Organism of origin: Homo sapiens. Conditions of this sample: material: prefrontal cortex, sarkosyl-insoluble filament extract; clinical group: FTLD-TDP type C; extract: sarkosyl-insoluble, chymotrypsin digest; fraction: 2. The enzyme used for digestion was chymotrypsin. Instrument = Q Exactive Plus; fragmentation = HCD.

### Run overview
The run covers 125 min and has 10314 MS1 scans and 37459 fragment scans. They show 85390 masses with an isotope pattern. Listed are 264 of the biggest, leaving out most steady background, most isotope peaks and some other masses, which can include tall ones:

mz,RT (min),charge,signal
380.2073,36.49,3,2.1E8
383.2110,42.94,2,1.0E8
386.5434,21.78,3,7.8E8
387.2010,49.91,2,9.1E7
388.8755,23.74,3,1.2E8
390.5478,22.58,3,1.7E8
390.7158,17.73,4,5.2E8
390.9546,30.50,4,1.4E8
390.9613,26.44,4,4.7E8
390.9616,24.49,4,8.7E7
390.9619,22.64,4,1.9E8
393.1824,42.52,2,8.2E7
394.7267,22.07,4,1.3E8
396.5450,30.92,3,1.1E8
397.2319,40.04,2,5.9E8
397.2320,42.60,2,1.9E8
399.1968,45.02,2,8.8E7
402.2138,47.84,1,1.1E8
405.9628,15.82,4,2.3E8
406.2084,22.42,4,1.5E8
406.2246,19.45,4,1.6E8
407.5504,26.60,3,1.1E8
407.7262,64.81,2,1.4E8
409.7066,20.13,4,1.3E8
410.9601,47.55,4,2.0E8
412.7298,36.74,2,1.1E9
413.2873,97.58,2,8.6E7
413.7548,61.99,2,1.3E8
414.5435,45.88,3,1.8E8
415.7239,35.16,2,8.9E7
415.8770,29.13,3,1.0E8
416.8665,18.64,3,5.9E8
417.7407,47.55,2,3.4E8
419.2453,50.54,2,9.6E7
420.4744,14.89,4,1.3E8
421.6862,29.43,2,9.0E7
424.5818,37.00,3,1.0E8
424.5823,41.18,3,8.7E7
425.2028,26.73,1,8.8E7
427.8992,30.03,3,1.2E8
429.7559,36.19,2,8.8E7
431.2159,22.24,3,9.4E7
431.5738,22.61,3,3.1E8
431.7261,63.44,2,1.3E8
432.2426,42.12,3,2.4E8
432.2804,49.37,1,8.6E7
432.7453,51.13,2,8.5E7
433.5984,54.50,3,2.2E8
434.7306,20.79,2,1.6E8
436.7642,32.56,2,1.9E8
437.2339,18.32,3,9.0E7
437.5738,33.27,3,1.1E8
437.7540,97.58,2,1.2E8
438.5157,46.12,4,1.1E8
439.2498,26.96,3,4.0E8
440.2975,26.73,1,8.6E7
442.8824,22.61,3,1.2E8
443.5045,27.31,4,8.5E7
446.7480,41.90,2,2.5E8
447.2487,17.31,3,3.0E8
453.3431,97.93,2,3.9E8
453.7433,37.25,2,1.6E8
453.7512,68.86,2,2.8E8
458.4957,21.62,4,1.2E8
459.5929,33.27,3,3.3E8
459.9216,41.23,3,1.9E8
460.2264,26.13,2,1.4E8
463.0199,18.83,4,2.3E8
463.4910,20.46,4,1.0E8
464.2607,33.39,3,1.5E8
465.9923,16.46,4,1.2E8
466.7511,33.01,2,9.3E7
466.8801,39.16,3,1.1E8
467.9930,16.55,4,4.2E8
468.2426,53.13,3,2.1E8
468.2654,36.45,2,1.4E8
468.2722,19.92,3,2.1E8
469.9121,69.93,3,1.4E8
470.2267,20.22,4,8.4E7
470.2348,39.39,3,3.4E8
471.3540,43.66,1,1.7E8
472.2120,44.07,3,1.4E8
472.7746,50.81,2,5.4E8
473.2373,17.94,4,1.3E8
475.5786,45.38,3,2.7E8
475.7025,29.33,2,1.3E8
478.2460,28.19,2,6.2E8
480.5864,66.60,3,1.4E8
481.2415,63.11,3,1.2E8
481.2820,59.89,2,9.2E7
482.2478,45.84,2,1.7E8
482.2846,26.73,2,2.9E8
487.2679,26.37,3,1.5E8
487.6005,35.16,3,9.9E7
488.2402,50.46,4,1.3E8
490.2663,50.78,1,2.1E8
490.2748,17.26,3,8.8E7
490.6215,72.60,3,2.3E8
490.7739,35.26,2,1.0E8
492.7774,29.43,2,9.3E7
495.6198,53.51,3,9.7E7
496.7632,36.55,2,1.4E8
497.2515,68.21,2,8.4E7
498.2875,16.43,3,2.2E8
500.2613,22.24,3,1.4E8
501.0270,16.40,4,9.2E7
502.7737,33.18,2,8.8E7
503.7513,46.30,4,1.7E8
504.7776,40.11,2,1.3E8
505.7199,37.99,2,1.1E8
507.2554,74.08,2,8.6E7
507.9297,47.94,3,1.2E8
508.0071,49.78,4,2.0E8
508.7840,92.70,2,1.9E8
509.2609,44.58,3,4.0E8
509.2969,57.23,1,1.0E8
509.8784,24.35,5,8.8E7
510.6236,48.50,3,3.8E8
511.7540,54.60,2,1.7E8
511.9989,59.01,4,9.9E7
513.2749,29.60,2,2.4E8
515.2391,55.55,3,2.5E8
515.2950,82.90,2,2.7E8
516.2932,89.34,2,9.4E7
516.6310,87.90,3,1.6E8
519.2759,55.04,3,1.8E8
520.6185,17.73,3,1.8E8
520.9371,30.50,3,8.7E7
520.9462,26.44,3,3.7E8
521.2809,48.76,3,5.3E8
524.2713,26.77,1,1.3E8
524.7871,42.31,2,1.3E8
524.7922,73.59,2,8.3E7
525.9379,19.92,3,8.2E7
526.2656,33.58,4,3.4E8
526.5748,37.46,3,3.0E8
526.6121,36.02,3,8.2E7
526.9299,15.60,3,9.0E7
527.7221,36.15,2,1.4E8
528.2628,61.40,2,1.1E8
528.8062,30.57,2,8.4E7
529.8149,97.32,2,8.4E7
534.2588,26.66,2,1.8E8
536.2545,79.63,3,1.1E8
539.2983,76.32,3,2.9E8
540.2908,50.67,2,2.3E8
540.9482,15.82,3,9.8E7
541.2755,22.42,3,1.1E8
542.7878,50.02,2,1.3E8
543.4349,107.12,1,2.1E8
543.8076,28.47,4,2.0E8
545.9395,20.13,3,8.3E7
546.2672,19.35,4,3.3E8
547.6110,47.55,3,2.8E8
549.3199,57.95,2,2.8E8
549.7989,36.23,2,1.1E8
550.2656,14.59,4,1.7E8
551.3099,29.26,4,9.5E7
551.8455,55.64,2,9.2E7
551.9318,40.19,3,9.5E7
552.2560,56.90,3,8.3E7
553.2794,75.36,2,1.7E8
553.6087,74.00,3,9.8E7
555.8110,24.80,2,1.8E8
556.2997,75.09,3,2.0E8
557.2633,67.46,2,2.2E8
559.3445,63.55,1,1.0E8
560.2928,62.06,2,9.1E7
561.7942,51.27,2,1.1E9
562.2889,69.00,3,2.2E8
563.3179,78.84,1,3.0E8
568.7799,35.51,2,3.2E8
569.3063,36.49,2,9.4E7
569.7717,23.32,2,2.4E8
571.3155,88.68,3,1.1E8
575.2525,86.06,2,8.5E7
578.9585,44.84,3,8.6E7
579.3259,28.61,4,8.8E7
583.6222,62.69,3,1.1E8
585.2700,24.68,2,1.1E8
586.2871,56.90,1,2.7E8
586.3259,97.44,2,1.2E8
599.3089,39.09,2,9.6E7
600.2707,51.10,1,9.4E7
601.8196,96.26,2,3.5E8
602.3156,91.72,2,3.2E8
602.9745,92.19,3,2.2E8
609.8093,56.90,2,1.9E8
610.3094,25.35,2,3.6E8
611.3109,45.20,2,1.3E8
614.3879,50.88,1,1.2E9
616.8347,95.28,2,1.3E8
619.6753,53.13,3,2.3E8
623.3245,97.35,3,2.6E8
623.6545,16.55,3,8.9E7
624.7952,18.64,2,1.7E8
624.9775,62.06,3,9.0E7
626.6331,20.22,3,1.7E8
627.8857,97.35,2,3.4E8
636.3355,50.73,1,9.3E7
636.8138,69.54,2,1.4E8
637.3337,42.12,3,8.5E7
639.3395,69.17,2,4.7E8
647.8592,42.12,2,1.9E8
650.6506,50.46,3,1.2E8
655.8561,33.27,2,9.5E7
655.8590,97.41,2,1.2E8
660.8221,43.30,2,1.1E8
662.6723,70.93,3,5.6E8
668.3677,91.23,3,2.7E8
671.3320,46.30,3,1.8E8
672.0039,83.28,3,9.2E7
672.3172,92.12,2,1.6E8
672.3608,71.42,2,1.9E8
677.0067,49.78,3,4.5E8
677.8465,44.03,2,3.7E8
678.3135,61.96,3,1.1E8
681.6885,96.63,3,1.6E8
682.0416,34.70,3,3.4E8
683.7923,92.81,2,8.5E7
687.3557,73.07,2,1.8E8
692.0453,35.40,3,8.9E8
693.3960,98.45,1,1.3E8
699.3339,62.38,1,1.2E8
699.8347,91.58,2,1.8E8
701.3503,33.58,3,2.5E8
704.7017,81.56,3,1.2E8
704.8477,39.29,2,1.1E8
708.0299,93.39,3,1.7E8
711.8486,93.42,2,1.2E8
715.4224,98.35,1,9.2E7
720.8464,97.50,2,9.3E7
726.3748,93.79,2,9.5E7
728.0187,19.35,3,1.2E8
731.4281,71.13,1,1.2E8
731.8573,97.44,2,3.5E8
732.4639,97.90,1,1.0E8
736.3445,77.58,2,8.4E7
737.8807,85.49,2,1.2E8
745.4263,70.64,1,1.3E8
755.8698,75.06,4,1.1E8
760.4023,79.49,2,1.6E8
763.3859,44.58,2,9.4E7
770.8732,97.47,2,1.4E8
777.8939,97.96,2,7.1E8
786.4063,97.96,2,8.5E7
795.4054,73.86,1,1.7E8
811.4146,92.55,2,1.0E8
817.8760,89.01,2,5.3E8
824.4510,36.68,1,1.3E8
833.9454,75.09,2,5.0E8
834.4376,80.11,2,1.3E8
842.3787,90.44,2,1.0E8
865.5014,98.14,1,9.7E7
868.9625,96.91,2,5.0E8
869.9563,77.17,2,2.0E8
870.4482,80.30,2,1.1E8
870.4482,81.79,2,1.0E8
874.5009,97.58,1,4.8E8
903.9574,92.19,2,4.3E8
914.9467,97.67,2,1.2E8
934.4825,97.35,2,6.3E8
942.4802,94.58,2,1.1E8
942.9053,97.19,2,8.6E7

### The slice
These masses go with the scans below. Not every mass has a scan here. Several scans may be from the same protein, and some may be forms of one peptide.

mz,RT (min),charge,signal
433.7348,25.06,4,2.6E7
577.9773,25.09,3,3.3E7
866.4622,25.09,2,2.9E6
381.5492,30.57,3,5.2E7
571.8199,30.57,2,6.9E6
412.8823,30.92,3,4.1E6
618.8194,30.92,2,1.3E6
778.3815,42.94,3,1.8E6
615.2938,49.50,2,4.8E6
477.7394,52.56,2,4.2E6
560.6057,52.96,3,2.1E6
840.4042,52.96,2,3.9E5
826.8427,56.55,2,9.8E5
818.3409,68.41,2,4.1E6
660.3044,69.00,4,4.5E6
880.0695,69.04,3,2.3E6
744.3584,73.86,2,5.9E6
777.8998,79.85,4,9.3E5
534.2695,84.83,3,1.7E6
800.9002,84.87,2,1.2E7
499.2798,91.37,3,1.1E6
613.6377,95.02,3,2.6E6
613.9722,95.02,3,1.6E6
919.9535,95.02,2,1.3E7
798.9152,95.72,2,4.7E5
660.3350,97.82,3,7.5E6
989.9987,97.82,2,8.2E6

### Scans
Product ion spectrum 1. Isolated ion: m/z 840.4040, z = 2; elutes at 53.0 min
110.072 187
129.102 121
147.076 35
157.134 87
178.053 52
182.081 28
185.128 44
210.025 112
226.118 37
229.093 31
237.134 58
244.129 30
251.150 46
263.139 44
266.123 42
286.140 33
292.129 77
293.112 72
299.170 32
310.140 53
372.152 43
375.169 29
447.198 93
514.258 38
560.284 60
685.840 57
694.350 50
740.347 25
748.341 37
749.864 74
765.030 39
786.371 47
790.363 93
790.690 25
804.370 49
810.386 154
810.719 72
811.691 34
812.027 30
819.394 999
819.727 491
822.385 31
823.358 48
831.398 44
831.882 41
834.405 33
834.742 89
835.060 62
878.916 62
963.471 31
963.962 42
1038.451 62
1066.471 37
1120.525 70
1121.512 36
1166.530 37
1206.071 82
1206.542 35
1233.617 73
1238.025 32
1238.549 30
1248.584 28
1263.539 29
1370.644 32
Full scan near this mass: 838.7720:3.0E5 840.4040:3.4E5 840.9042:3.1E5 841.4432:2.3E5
Marked peaks:
ion	m/z
y1+	182.081
y2+	310.140
y3+	447.198
y4+	560.284
y8+	1038.451
y9+	1166.530
y12++	748.341
b2+	185.128
b3+	299.170
b5+	514.258
b10+	1120.525
b11+	1233.617
b12++	685.840
b13++	749.864
y2-H2O+	292.129
y2-NH3+	293.112
a2+	157.134
precursor-H2O++	831.398
precursor-NH3++	831.882
imm H	110.072
Likeliest peptide: AINNTKSFEDIHQY, very high, 99%

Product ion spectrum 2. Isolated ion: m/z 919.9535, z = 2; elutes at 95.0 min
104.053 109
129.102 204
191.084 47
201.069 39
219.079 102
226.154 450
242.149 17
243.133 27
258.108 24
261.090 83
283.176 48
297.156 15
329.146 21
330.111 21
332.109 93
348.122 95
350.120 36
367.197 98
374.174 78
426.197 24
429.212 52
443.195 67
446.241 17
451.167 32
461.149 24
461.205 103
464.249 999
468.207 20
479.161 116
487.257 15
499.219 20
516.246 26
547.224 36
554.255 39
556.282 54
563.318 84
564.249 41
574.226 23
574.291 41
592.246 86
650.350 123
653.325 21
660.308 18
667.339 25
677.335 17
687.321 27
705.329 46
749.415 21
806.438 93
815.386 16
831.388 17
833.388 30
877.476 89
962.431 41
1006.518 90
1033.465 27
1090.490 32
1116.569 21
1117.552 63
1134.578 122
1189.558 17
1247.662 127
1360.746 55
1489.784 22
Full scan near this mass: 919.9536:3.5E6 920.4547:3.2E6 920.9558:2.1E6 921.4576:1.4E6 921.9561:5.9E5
Marked peaks:
ion	m/z
y3+	367.197
y4+	464.249
y5+	563.318
y6+	650.350
y7+	749.415
y8+	806.438
y9+	877.476
y10+	1006.518
y11+	1134.578
y12+	1247.662
y13+	1360.746
y14+	1489.784
b2+	219.079
b3+	350.120
b4+	479.161
b5+	592.246
b6+	705.329
b7+	833.388
b8+	962.431
b9+	1033.465
b10+	1090.490
b11+	1189.558
y4-H2O+	446.241
y11-H2O+	1116.569
y11-NH3+	1117.552
b2-H2O+	201.069
b3-H2O+	332.109
b4-H2O+	461.149
b6-H2O+	687.321
a2+	191.084
a4+	451.167
a5+	564.249
a6+	677.335
int. PK	226.154
int. LQ	242.149
int. EL	243.133
int. QE	258.108
int. ME	261.090
int. PKG	283.176
int. QEA	329.146
int. SME-H2O	330.111
int. SME	348.122
int. MEL	374.174
int. SMEL	461.205
int. MELL	487.257
imm M	104.053
Likeliest peptide: MSMELLQEAGVSVPKGY, very high, 99%

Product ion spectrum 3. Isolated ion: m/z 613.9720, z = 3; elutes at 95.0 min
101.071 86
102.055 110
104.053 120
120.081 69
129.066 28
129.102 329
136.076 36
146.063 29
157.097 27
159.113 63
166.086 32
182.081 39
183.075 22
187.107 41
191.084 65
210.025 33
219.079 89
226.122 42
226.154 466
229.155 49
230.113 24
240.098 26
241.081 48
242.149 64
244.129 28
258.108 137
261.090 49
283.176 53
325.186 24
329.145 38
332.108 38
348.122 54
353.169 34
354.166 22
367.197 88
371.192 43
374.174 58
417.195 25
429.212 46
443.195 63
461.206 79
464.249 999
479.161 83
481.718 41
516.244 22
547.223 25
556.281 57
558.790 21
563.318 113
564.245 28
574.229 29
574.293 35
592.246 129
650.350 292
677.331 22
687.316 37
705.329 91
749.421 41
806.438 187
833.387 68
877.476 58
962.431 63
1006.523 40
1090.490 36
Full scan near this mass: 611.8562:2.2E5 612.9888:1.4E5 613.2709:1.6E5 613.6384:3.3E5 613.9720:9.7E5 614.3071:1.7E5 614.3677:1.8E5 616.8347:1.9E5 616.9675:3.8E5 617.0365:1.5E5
Marked peaks:
ion	m/z
y1+	182.081
y3+	367.197
y4+	464.249
y5+	563.318
y6+	650.350
y7+	749.421
y8+	806.438
y9+	877.476
y10+	1006.523
b2+	219.079
b4+	479.161
b5+	592.246
b6+	705.329
b7+	833.387
b8+	962.431
b10+	1090.490
y11-H2O++	558.790
b3-H2O+	332.108
b6-H2O+	687.316
a2+	191.084
a6+	677.331
int. AG	129.066
int. GV-CO	129.102
int. GV	157.097
int. VS-CO	159.113
int. VS	187.107
int. PK	226.154
int. QE-CO	230.113
int. QE-H2O	240.098
int. LQ	242.149
int. GVS	244.129
int. QE	258.108
int. ME	261.090
int. PKG	283.176
int. QEA	329.145
int. SME	348.122
int. LQE	371.192
int. MEL	374.174
int. SMEL	461.206
imm Q	101.071
imm E	102.055
imm M	104.053
imm Y	136.076
Likeliest peptide: MSMELLQEAGVSVPKGY as its M+1 isotope, very high, 99%

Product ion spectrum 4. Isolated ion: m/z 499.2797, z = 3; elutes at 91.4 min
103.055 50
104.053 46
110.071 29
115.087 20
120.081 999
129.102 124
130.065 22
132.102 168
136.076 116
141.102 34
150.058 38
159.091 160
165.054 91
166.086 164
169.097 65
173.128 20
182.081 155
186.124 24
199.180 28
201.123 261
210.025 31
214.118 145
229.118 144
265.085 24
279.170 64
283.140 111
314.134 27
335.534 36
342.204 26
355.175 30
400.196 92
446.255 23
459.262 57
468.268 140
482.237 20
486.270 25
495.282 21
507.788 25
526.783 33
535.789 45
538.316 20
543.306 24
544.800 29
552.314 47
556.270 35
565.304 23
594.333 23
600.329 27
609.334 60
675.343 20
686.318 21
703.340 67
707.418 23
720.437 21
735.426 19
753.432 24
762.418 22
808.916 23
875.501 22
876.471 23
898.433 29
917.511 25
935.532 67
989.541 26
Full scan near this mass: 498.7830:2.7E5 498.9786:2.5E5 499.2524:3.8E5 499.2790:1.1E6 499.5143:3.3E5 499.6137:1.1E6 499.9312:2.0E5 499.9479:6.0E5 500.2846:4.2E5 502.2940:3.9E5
Marked peaks:
ion	m/z
y1+	132.102
y2+	279.170
b2+	229.118
b3+	342.204
b6+	720.437
b9+	935.532
b9++	468.268
b11++	552.314
b12++	609.334
b9-H2O+	917.511
b9-H2O++	459.262
b10-H2O++	507.788
b11-H2O++	543.306
b12-H2O++	600.329
a2+	201.123
int. PA-CO	141.102
int. PA	169.097
int. PAN	283.140
imm H	110.071
imm F	120.081
Likeliest peptide: DIIKLHGGTPANFL, very high, 99%

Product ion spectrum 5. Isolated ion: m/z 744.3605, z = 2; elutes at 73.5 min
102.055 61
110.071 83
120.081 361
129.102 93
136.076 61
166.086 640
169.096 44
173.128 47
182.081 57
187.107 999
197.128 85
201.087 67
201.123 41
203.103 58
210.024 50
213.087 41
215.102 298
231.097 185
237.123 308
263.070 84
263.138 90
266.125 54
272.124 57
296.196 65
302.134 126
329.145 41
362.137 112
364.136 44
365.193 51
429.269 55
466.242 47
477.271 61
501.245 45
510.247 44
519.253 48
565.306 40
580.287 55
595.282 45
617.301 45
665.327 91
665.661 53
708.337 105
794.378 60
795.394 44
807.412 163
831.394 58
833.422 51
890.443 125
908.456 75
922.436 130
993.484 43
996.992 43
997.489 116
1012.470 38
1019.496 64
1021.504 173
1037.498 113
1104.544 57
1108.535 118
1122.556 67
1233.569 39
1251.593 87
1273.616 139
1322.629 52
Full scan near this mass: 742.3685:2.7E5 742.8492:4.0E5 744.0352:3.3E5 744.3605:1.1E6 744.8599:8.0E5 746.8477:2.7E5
Marked peaks:
ion	m/z
y1+	166.086
y2+	237.123
y7+	831.394
y11++	580.287
y13+	1273.616
b2+	215.102
b3+	272.124
b4+	329.145
b9+	794.378
b10+	922.436
b11+	1021.504
b12+	1122.556
b13+	1251.593
b14+	1322.629
b12-H2O+	1104.544
b13-H2O++	617.301
a2+	187.107
int. TV-CO	173.128
int. EA	201.087
int. TV	201.123
int. TE-CO	203.103
int. TE-H2O	213.087
int. TE	231.097
int. HQ	266.125
int. TEA	302.134
int. VHQ	365.193
int. TVHQ	466.242
imm E	102.055
imm H	110.071
imm F	120.081
Likeliest peptide: DVGGGATVHQVTEAF, very high, 99%

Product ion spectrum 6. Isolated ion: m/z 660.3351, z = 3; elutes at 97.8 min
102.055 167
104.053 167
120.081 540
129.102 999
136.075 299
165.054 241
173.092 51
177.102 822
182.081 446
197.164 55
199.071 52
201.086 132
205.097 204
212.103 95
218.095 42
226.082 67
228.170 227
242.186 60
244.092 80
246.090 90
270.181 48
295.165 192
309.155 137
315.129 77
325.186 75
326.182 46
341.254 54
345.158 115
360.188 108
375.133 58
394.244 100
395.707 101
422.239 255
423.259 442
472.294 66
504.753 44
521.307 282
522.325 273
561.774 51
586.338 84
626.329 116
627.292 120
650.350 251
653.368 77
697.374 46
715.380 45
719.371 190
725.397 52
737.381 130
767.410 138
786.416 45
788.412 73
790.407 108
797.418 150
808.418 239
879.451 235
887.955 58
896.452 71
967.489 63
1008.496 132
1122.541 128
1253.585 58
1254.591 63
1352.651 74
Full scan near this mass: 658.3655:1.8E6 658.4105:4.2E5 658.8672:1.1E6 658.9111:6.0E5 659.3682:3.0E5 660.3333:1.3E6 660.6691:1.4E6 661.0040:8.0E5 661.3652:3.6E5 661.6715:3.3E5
Marked peaks:
ion	m/z
y1+	182.081
y2+	295.165
y3+	423.259
y4+	522.325
y5+	653.368
y6+	767.410
y7+	896.452
y8+	967.489
y11+	1254.591
y16++	887.955
b2+	205.097
b6+	626.329
b7+	725.397
a2+	177.102
int. AE-CO	173.092
int. AE	201.086
int. PN	212.103
int. NM-CO	218.095
int. EN-H2O	226.082
int. VK	228.170
int. KL	242.186
int. EN	244.092
int. NM	246.090
int. PPN	309.155
int. AEN	315.129
int. PNI	325.186
int. VKL	341.254
int. NMV	345.158
int. ENM	375.133
int. PPNI	422.239
int. MVKL	472.294
int. PPNIV	521.307
int. PPNIVE	650.350
imm E	102.055
imm M	104.053
imm F	120.081
imm Y	136.075
Likeliest peptide: GFPPNIVESAAENMVKLY, very high, 99%

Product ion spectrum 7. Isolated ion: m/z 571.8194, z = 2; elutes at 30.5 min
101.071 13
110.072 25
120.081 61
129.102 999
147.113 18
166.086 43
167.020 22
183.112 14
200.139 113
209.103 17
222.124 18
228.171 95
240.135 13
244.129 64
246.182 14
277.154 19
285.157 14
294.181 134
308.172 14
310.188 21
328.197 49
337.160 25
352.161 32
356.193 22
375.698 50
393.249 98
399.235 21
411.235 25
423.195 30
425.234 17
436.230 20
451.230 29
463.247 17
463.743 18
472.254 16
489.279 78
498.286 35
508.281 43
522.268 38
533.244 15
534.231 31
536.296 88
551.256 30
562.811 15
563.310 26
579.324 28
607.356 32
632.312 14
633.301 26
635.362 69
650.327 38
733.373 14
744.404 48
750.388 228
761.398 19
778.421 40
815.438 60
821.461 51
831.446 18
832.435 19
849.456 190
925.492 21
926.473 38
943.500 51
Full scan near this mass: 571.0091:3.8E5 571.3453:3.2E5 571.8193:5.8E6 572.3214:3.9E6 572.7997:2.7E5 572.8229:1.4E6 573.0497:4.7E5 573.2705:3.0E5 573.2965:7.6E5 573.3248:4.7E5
Marked peaks:
ion	m/z
y1+	166.086
y2+	294.181
y3+	393.249
y4+	508.281
y6+	744.404
y7+	815.438
y8+	943.500
y8++	472.254
b2+	200.139
b3+	328.197
b4+	399.235
b5+	536.296
b6+	635.362
b7+	750.388
b7++	375.698
b8+	849.456
b8++	425.234
b9++	489.279
y2-NH3+	277.154
y8-H2O+	925.492
y8-NH3+	926.473
y8-H2O++	463.247
y8-NH3++	463.743
b2-NH3+	183.112
b3-H2O+	310.188
b8-H2O+	831.446
b8-NH3+	832.435
a8+	821.461
precursor-H2O++	562.811
precursor-NH3++	563.310
int. AH	209.103
int. VK	228.171
int. AHV	308.172
int. QAH	337.160
int. HVD	352.161
int. QAHV	436.230
int. HVDV	451.230
imm Q	101.071
imm H	110.072
imm F	120.081
Likeliest peptide: AKQAHVDVKF, very high, 99%

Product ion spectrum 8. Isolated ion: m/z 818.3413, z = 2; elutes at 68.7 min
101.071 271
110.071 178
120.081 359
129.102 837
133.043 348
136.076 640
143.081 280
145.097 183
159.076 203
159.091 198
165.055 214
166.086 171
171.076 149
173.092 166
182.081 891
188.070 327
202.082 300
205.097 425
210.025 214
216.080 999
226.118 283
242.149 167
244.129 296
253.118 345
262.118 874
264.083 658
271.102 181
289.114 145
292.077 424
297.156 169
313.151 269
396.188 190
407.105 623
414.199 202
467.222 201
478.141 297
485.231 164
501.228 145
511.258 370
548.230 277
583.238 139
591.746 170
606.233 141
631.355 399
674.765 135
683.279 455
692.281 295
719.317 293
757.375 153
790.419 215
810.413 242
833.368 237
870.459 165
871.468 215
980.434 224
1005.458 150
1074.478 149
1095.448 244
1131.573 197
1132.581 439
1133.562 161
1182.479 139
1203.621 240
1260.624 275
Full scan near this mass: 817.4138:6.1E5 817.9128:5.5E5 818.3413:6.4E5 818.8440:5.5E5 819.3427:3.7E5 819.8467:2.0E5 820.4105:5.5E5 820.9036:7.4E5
Marked peaks:
ion	m/z
y1+	182.081
y2+	253.118
b2+	292.077
b3+	407.105
b4+	478.141
b5+	606.233
b6+	719.317
b7+	833.368
b8+	980.434
b9+	1095.448
b9++	548.230
b10+	1182.479
b10++	591.746
b12++	692.281
b10-NH3++	583.238
b12-H2O++	683.279
a1+	133.043
a2+	264.083
int. SNS-H2O	271.102
int. SNS	289.114
imm F	120.081
imm Y	136.076
Likeliest peptide: C[+57.0215]MDAKINFDSNSAY, very high, 99%

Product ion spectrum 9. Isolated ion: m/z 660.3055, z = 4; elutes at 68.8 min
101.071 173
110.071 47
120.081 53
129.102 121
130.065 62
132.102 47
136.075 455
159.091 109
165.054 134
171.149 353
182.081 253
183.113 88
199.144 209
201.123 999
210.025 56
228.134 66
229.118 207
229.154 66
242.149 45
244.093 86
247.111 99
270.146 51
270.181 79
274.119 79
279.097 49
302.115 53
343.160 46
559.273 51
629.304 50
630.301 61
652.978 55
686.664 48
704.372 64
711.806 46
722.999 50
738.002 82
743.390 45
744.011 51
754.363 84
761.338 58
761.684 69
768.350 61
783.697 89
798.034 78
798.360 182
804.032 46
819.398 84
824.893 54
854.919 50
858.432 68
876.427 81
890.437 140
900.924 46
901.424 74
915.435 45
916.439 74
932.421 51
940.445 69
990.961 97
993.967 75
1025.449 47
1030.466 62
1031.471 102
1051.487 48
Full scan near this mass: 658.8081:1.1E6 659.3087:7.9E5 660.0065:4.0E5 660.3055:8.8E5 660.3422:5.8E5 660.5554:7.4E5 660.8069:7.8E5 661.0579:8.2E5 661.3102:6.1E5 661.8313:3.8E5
Marked peaks:
ion	m/z
y1+	182.081
y15++	876.427
y16++	940.445
y17++	990.961
y18+++	722.999
y19+++	761.338
y20+++	804.032
b2+	229.118
b19+++	744.011
y2-NH3+	279.097
a2+	201.123
imm Q	101.071
imm Y	136.075
imm W	159.091
Likeliest peptide: DLQDWTQEDERDKDAAKANLNY, high, 90%

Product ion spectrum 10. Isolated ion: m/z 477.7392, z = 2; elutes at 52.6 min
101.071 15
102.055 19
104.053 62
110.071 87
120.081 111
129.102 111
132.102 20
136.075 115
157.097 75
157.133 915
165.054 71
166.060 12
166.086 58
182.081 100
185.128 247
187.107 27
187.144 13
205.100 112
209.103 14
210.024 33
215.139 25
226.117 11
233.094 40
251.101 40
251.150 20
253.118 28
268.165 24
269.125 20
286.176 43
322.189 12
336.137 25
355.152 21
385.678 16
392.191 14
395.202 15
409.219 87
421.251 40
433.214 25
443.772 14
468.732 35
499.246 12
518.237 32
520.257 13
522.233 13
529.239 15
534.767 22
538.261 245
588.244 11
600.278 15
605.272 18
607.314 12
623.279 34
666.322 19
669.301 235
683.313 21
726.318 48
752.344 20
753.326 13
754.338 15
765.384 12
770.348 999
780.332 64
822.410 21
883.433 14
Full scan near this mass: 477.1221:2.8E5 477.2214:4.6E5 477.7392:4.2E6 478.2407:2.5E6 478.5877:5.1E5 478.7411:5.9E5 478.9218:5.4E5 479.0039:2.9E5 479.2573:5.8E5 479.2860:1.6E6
Marked peaks:
ion	m/z
y1+	166.086
y2+	253.118
y3+	409.219
y4+	538.261
y5+	669.301
y6+	770.348
y6++	385.678
y7+	883.433
b2+	185.128
b3+	286.176
b7++	395.202
y3-NH3+	392.191
y6-H2O+	752.344
y6-NH3+	753.326
y7-H2O++	433.214
b3-H2O+	268.165
a2+	157.133
precursor-H2O++	468.732
int. IT-CO	187.144
int. TM-CO	205.100
int. IT	215.139
int. TM	233.094
int. TMER	518.237
imm E	102.055
imm M	104.053
imm F	120.081
Likeliest peptide: AITMERSF, very high, 99%

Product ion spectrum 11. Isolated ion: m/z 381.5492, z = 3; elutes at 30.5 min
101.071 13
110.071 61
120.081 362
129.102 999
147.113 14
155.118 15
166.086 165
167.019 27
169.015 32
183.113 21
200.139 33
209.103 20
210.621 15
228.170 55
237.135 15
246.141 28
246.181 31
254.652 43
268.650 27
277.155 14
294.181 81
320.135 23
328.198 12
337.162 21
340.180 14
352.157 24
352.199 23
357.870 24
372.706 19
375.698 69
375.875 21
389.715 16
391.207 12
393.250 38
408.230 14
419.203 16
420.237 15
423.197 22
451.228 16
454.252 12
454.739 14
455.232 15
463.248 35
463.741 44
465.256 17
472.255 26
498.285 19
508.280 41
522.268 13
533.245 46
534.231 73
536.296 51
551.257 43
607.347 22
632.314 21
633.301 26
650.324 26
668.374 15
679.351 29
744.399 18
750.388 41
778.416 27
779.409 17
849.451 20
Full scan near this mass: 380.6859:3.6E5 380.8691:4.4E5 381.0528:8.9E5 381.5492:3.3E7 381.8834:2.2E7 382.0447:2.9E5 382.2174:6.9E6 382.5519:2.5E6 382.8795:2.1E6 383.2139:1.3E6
Same neutral mass as scan 7, at another charge and at about the same time. Recurring here: scan 7's b7++, b8+, y1+, y2+, y3+, y4+, y6+ and y8++.
Marked peaks:
ion	m/z
y1+	166.086
y2+	294.181
y3+	393.250
y4+	508.280
y5+	607.347
y6+	744.399
y6++	372.706
y7++	408.230
y8++	472.255
y9+++	357.870
b2+	200.139
b3+	328.198
b5+	536.296
b5++	268.650
b7+	750.388
b7++	375.698
b8+	849.451
y2-NH3+	277.155
y8-H2O++	463.248
y8-NH3++	463.741
b2-NH3+	183.113
precursor-NH3+++	375.875
int. QAH	337.162
int. AHVD	423.197
int. HVDV	451.228
int. KQAH	465.256
imm Q	101.071
imm H	110.071
imm F	120.081
Likeliest peptide: AKQAHVDVKF, very high, 99%

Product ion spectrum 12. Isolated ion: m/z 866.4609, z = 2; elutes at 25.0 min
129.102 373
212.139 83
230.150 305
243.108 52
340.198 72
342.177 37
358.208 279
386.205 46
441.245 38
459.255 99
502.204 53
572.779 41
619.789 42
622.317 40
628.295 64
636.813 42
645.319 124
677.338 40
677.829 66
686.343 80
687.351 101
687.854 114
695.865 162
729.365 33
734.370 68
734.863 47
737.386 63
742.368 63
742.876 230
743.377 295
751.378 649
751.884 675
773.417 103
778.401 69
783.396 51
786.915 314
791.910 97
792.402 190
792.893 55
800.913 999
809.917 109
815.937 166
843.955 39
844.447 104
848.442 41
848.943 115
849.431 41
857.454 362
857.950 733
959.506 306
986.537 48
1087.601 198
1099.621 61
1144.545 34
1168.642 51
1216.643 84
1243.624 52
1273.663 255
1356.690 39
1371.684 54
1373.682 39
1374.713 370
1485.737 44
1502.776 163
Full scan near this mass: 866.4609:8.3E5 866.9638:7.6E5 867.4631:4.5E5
Marked peaks:
ion	m/z
y8+	959.506
y9+	1087.601
y10+	1216.643
y11+	1273.663
y12+	1374.713
y12++	687.854
y13+	1502.776
y13++	751.884
y14++	815.937
b2+	230.150
b3+	358.208
b4+	459.255
b6+	645.319
b7+	773.417
b9+	986.537
b10+	1099.621
b12+	1373.682
b12++	687.351
b13++	751.378
b14++	800.913
y6-NH3+	729.365
y13-NH3+	1485.737
y13-NH3++	743.377
b2-H2O+	212.139
b3-H2O+	340.198
b4-H2O+	441.245
b6-NH3+	628.295
b13-H2O++	742.368
b14-H2O++	791.910
b14-NH3++	792.402
precursor-H2O++	857.454
precursor-NH3++	857.950
int. NQ	243.108
int. NQV	342.177
int. C[+57.0215]NQV	502.204
Likeliest peptide: TKQTGEKGRIC[+57.0215]NQVL, very high, 99%

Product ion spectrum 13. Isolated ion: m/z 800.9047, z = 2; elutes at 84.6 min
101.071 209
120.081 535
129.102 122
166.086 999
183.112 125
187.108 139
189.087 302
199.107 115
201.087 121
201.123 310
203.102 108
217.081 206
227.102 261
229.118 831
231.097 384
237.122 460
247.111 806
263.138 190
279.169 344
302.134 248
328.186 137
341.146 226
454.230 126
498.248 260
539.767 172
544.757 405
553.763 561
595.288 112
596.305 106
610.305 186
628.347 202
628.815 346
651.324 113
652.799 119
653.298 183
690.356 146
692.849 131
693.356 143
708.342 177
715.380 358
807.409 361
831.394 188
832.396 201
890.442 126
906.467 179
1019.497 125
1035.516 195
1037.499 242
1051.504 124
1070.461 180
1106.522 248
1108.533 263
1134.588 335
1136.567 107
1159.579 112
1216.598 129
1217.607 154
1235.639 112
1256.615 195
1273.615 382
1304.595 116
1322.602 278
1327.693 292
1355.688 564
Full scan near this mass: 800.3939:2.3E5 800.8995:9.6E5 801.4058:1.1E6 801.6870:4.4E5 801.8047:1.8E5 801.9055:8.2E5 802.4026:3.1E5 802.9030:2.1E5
Against scan 5, this peptide measures about 113.09 Da heavier. Recurring here: that scan's y1+, y2+, y7+ and y13+. Shifted by that mass: scan 5's b2+ to 328.186 (b3+ here), b10+ to 1035.516 (b11+ here), b11+ to 1134.588 (b12+ here), b12+ to 1235.639 (b13+ here).
Marked peaks:
ion	m/z
y1+	166.086
y2+	237.122
y7+	831.394
y11+	1159.579
y12+	1216.598
y13+	1273.615
b2+	229.118
b3+	328.186
b10++	454.230
b11+	1035.516
b12+	1134.588
b13+	1235.639
b13-H2O+	1217.607
a2+	201.123
int. TEA	302.134
imm Q	101.071
imm F	120.081
y7+ isotope	832.396
Likeliest peptide: LDVGGGATVHQVTEAF, very high, 99%

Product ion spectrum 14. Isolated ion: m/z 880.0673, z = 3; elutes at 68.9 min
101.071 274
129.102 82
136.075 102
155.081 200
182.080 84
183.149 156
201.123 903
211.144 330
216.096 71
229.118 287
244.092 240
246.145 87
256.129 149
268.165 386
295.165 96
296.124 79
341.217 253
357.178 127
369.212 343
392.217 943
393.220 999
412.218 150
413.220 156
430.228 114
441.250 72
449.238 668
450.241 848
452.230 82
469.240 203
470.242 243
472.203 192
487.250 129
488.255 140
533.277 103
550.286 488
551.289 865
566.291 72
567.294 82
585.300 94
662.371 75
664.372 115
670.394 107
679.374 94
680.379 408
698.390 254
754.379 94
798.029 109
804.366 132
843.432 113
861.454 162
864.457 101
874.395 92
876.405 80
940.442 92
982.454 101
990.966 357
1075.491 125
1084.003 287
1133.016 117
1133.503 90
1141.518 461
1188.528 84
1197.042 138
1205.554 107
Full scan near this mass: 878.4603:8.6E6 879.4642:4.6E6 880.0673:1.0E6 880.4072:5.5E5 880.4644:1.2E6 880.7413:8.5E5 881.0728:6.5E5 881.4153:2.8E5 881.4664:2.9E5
Same neutral mass as scan 9, at another charge and at about the same time. Recurring here: scan 9's b2+, y1+, y16++ and y17++.
Marked peaks:
ion	m/z
y1+	182.080
y2+	296.124
y8+	864.457
y13++	754.379
y15++	876.405
y16++	940.442
y17++	990.966
y18++	1084.003
y19++	1141.518
y20++	1205.554
b2+	229.118
b3+	357.178
b4+	472.203
y17-NH3++	982.454
y18-NH3++	1075.491
y19-NH3++	1133.016
y20-NH3++	1197.042
a2+	201.123
precursor-NH3+++	874.395
imm Q	101.071
imm Y	136.075
Likeliest peptide: DLQDWTQEDERDKDAAKANLNY, high, 90%

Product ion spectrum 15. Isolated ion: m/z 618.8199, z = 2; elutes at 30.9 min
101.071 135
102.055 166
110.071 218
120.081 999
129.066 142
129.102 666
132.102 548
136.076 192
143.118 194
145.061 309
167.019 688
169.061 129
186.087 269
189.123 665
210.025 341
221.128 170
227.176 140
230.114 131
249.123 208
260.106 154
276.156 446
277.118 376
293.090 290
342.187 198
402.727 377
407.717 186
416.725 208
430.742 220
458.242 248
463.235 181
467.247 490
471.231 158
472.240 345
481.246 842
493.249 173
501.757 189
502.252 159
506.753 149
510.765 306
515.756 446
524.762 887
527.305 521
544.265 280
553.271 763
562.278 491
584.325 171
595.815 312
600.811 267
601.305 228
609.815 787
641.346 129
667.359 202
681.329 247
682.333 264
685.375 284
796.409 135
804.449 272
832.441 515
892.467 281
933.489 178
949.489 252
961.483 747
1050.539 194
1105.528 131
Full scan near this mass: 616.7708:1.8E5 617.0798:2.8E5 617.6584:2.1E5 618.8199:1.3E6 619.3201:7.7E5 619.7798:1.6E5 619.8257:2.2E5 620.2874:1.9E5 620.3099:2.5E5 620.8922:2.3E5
Marked peaks:
ion	m/z
y1+	132.102
y2+	189.123
y3+	276.156
b2+	129.066
b3+	186.087
b4+	342.187
b6+	527.305
b7+	584.325
b8+	685.375
b9+	832.441
b9++	416.725
b10+	961.483
b10++	481.246
b11++	524.762
b12+	1105.528
b12++	553.271
b8-H2O+	667.359
b9-H2O++	407.717
b10-H2O++	472.240
b11-H2O++	515.756
b12-H2O++	544.265
a2+	101.071
a9+	804.449
a10+	933.489
precursor-H2O++	609.815
int. SG	145.061
int. TF-CO	221.128
int. TF	249.123
int. FE	277.118
imm E	102.055
imm F	120.081
Likeliest peptide: AGGRGKGTFESGL, very high, 99%

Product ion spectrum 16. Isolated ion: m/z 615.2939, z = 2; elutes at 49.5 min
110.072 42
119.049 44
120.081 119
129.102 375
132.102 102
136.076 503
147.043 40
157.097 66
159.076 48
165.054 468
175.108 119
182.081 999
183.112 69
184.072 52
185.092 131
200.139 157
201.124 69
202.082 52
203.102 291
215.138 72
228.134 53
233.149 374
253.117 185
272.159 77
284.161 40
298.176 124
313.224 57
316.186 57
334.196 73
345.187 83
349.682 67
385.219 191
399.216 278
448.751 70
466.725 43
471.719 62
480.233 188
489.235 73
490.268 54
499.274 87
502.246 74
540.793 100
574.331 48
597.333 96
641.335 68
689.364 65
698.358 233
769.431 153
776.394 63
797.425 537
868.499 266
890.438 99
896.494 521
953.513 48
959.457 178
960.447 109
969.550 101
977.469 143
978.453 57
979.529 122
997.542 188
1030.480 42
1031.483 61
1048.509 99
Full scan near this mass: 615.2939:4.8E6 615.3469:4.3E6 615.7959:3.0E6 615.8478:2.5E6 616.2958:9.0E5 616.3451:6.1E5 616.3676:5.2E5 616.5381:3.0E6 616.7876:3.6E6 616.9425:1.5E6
Relative to scan 8, the neutral mass is about 406.09 Da lighter. The peaks in common include that scan's y1+ and y2+. Moved by the same mass, divided by the ion's charge: scan 8's b5+ to 200.139 (b2+ here), b6+ to 313.224 (b3+ here), b8+ to 574.331 (b5+ here), b9+ to 689.364 (b6+ here), b9++ to 345.187 (b6++ here).
Marked peaks:
ion	m/z
y1+	182.081
y2+	253.117
b2+	200.139
b3+	313.224
b5+	574.331
b6+	689.364
b6++	345.187
b7+	776.394
b8+	890.438
b9+	977.469
b9++	489.235
b10+	1048.509
b2-NH3+	183.112
b9-H2O+	959.457
b9-NH3+	960.447
b9-H2O++	480.233
b10-H2O+	1030.480
b10-NH3+	1031.483
imm F	120.081
imm Y	136.076
Likeliest peptide: AKINFDSNSAY, very high, 98%

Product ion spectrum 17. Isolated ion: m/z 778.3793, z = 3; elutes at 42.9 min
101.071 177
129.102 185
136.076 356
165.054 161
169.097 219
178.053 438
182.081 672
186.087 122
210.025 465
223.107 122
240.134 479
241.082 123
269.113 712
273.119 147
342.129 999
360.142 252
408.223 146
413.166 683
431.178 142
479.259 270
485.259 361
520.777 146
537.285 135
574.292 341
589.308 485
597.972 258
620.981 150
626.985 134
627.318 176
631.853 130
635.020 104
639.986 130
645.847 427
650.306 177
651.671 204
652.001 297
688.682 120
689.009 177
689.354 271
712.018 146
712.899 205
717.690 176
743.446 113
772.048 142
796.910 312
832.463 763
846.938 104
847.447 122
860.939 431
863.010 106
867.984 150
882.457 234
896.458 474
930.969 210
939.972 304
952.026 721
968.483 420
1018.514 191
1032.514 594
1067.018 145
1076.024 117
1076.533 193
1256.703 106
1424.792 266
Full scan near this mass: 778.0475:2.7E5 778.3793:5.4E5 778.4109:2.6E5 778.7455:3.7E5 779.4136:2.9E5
Marked peaks:
ion	m/z
y1+	182.081
y2+	269.113
b8++	485.259
b9++	520.777
b10++	589.308
b11++	645.847
b14++	796.910
b15++	860.939
b16++	896.458
b17++	939.972
b18++	968.483
b19++	1032.514
b20++	1076.024
b17-H2O++	930.969
b20-H2O++	1067.018
precursor-H2O+++	772.048
int. SGQ	273.119
imm Q	101.071
imm Y	136.076
b20++ isotope	1076.533
Likeliest peptide: RRLLEGEDAHLSSQQASGQSY as its M+1 isotope, very high, 99%

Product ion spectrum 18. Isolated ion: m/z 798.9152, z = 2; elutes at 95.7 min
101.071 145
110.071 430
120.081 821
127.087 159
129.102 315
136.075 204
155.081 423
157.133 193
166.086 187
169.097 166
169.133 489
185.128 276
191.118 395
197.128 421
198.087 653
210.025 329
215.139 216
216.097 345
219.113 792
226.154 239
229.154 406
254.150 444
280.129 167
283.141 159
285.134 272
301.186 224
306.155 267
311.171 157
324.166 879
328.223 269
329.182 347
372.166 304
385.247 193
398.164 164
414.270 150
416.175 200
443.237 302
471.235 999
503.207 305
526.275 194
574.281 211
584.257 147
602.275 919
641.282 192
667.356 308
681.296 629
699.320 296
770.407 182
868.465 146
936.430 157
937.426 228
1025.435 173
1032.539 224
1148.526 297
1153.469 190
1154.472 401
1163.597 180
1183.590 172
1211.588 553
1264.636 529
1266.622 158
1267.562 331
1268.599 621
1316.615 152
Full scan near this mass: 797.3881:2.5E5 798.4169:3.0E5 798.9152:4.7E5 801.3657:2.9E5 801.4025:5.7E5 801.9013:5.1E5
Marked peaks:
ion	m/z
y3+	328.223
y4+	385.247
y9+	1032.539
y10+	1163.597
y11+	1264.636
b2+	219.113
b10+	1211.588
b11+	1268.599
a2+	191.118
a10+	1183.590
int. GPV	254.150
int. QGP	283.141
imm Q	101.071
imm F	120.081
Likeliest peptide: FAITMERSFQGPVL as its M+1 isotope, high, 90%

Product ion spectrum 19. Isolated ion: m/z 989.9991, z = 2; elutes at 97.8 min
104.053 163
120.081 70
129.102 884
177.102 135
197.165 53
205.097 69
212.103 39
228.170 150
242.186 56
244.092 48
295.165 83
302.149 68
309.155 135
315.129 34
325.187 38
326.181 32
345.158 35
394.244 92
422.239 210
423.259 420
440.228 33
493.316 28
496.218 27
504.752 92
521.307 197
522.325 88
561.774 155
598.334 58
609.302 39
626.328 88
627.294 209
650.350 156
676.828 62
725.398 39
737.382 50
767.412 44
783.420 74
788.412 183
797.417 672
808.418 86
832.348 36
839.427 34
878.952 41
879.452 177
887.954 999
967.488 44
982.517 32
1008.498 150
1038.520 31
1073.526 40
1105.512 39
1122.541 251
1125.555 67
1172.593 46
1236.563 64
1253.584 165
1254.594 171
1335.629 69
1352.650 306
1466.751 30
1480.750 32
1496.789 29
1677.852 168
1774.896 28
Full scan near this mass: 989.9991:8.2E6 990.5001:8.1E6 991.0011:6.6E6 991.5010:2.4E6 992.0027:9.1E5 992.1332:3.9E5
The same neutral mass as scan 6, in a different charge state and at about the same time. The peaks in common include scan 6's b7+, y2+, y3+, y4+, y6+, y8+, y11+ and y16++.
Marked peaks:
ion	m/z
y2+	295.165
y3+	423.259
y4+	522.325
y6+	767.412
y8+	967.488
y9+	1038.520
y10+	1125.555
y11+	1254.594
y13+	1466.751
y15+	1677.852
y15++	839.427
y16+	1774.896
y16++	887.954
b2+	205.097
b3+	302.149
b6+	626.328
b7+	725.398
y16-H2O++	878.952
b5-NH3+	496.218
b6-NH3+	609.302
a2+	177.102
a6+	598.334
int. PPN	309.155
int. AEN	315.129
int. PNI	325.187
int. NMV	345.158
int. PPNI	422.239
int. PPNIV	521.307
int. PPNIVE	650.350
imm M	104.053
imm F	120.081
Likeliest peptide: GFPPNIVESAAENMVKLY, very high, 99%

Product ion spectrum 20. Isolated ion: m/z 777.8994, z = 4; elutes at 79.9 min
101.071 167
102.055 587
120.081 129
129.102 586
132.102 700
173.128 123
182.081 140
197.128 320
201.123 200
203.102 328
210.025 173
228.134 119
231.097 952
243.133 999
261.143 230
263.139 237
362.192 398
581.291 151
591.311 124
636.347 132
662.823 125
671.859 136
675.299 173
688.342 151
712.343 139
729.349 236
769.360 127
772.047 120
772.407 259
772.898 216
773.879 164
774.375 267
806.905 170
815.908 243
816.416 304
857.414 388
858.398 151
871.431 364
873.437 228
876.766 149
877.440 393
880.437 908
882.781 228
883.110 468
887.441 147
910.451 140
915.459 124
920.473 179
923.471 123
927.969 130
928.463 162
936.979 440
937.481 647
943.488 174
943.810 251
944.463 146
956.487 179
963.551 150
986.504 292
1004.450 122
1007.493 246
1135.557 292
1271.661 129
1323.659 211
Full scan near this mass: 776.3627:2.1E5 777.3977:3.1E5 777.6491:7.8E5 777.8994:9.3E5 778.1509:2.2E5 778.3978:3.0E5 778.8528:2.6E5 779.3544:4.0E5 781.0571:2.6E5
Marked peaks:
ion	m/z
y1+	132.102
y2+	261.143
y3+	362.192
y8+	920.473
y9+	1007.493
y10+	1135.557
b2+	201.123
b6+	688.342
b11+	1271.661
b11++	636.347
b12++	671.859
b14++	772.407
b15++	815.908
b16++	880.437
b17++	936.979
b18++	986.504
b24++	1323.659
b24+++	882.781
y2-H2O+	243.133
y7-NH3+	816.416
y14-NH3++	773.879
b15-H2O++	806.905
b16-H2O++	871.431
b17-H2O++	927.969
b17-NH3++	928.463
a2+	173.128
precursor-H2O++++	772.898
int. TE-CO	203.102
int. LN	228.134
int. TE	231.097
imm Q	101.071
imm E	102.055
y14-NH3++ isotope	774.375
b24+++ isotope	883.110
b17++ isotope	937.481
Likeliest peptide: LSKTEELNKEVASNSELVQSSRSEVTEL as its M+2 isotope, very high, 99%

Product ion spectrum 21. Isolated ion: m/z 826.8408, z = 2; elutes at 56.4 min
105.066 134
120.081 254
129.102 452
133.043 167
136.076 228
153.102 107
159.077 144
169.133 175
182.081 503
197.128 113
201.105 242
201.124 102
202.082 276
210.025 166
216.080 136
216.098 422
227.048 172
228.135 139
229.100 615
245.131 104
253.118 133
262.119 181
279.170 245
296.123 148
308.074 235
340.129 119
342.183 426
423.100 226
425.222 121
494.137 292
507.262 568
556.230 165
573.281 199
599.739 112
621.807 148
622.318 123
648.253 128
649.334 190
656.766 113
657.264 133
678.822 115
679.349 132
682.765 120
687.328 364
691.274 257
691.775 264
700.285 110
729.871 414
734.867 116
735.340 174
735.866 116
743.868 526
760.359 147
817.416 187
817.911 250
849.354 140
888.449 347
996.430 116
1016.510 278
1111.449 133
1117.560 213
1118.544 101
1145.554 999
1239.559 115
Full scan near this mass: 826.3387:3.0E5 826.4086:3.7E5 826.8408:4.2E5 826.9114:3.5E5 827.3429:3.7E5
Marked peaks:
ion	m/z
y1+	182.081
y2+	253.118
b2+	308.074
b3+	423.100
b4+	494.137
b7+	849.354
b8+	996.430
b9+	1111.449
b9++	556.230
b10++	599.739
b11++	656.766
b12++	700.285
b11-NH3++	648.253
b12-H2O++	691.274
b12-NH3++	691.775
a1+	133.043
imm F	120.081
imm Y	136.076
b11++ isotope	657.264
Likeliest peptide: C[+57.0215]M[+15.9949]DAKINFDSNSAY as its M+1 isotope, very high, 99%

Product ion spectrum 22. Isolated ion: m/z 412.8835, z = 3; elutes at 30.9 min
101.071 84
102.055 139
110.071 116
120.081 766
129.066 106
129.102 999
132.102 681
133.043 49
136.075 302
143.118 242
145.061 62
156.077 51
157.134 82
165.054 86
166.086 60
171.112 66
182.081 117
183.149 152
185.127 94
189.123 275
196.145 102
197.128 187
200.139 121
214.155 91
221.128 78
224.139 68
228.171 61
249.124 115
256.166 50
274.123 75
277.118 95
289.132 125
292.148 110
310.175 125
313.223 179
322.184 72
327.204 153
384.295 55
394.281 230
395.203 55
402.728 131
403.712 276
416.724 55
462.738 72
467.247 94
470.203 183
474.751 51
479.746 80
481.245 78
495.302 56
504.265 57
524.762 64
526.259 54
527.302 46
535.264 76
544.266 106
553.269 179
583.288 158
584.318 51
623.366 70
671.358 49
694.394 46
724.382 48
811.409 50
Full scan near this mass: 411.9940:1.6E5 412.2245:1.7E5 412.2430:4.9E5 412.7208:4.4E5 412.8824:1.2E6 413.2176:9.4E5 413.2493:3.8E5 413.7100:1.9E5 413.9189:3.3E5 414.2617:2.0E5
The same neutral mass as scan 15, in a different charge state and at about the same time. Recurring here: scan 15's b6+, b7+, b9++, b10++, b11++, b12++, y1+ and y2+.
Marked peaks:
ion	m/z
y1+	132.102
y2+	189.123
b2+	129.066
b6+	527.302
b7+	584.318
b9++	416.724
b10++	481.245
b11++	524.762
b12++	553.269
y2-H2O+	171.112
b12-H2O++	544.266
a2+	101.071
imm E	102.055
imm F	120.081
Likeliest peptide: AGGRGKGTFESGL, very high, 99%

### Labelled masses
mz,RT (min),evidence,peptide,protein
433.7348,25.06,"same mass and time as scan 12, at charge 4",TKQTGEKGRIC[+57.0215]NQVL,SUCLA2
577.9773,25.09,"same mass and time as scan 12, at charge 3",TKQTGEKGRIC[+57.0215]NQVL,SUCLA2
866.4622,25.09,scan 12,TKQTGEKGRIC[+57.0215]NQVL,SUCLA2
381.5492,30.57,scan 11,AKQAHVDVKF,SUCLA2
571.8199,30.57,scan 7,AKQAHVDVKF,SUCLA2
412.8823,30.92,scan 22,AGGRGKGTFESGL,SUCLA2
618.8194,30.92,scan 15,AGGRGKGTFESGL,SUCLA2
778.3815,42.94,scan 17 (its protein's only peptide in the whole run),RRLLEGEDAHLSSQQASGQSY as its M+1 isotope,"KRT16 (or a close relative), a contaminant (rests on one peptide)"
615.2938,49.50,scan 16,AKINFDSNSAY,SUCLA2
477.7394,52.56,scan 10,AITMERSF,SUCLA2
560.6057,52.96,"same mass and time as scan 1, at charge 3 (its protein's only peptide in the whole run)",AINNTKSFEDIHQY,HRAS (rests on one peptide)
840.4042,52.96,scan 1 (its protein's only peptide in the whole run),AINNTKSFEDIHQY,HRAS (rests on one peptide)
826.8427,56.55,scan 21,C[+57.0215]M[+15.9949]DAKINFDSNSAY as its M+1 isotope,SUCLA2
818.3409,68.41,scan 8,C[+57.0215]MDAKINFDSNSAY,SUCLA2
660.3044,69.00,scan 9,DLQDWTQEDERDKDAAKANLNY,SUCLA2
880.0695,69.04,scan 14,DLQDWTQEDERDKDAAKANLNY,SUCLA2
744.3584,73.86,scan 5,DVGGGATVHQVTEAF,SUCLA2
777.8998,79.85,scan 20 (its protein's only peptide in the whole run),LSKTEELNKEVASNSELVQSSRSEVTEL as its M+2 isotope,"KRT16 (or a close relative), a contaminant (rests on one peptide)"
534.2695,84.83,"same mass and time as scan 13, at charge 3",LDVGGGATVHQVTEAF,SUCLA2
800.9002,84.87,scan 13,LDVGGGATVHQVTEAF,SUCLA2
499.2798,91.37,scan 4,DIIKLHGGTPANFL,SUCLA2
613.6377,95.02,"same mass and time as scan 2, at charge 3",MSMELLQEAGVSVPKGY,SUCLA2
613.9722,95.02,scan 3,MSMELLQEAGVSVPKGY as its M+1 isotope,SUCLA2
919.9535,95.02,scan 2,MSMELLQEAGVSVPKGY,SUCLA2
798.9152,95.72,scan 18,FAITMERSFQGPVL as its M+1 isotope,SUCLA2
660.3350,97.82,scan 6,GFPPNIVESAAENMVKLY,SUCLA2
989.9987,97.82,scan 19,GFPPNIVESAAENMVKLY,SUCLA2

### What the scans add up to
- Scans 2, 3, 4, 5, 6, 7, 8, 9, 10, 11, 12, 13, 14, 15, 16, 18, 19, 21 and 22: 13 peptides of Succinate--CoA ligase [ADP-forming] subunit beta, mitochondrial (SUCLA2, Q9P2R7). These scans cover residues 59-75, 103-115, 142-156, 169-182, 227-244, 270-283, 290-311, 333-361 and 450-459 of its 463 residues.
- Scans 17 and 20: 2 peptides of Keratin, type I cytoskeletal 16 (KRT16, P08779), a common contaminant. These scans cover residues 309-336 and 418-438 of its 473 residues.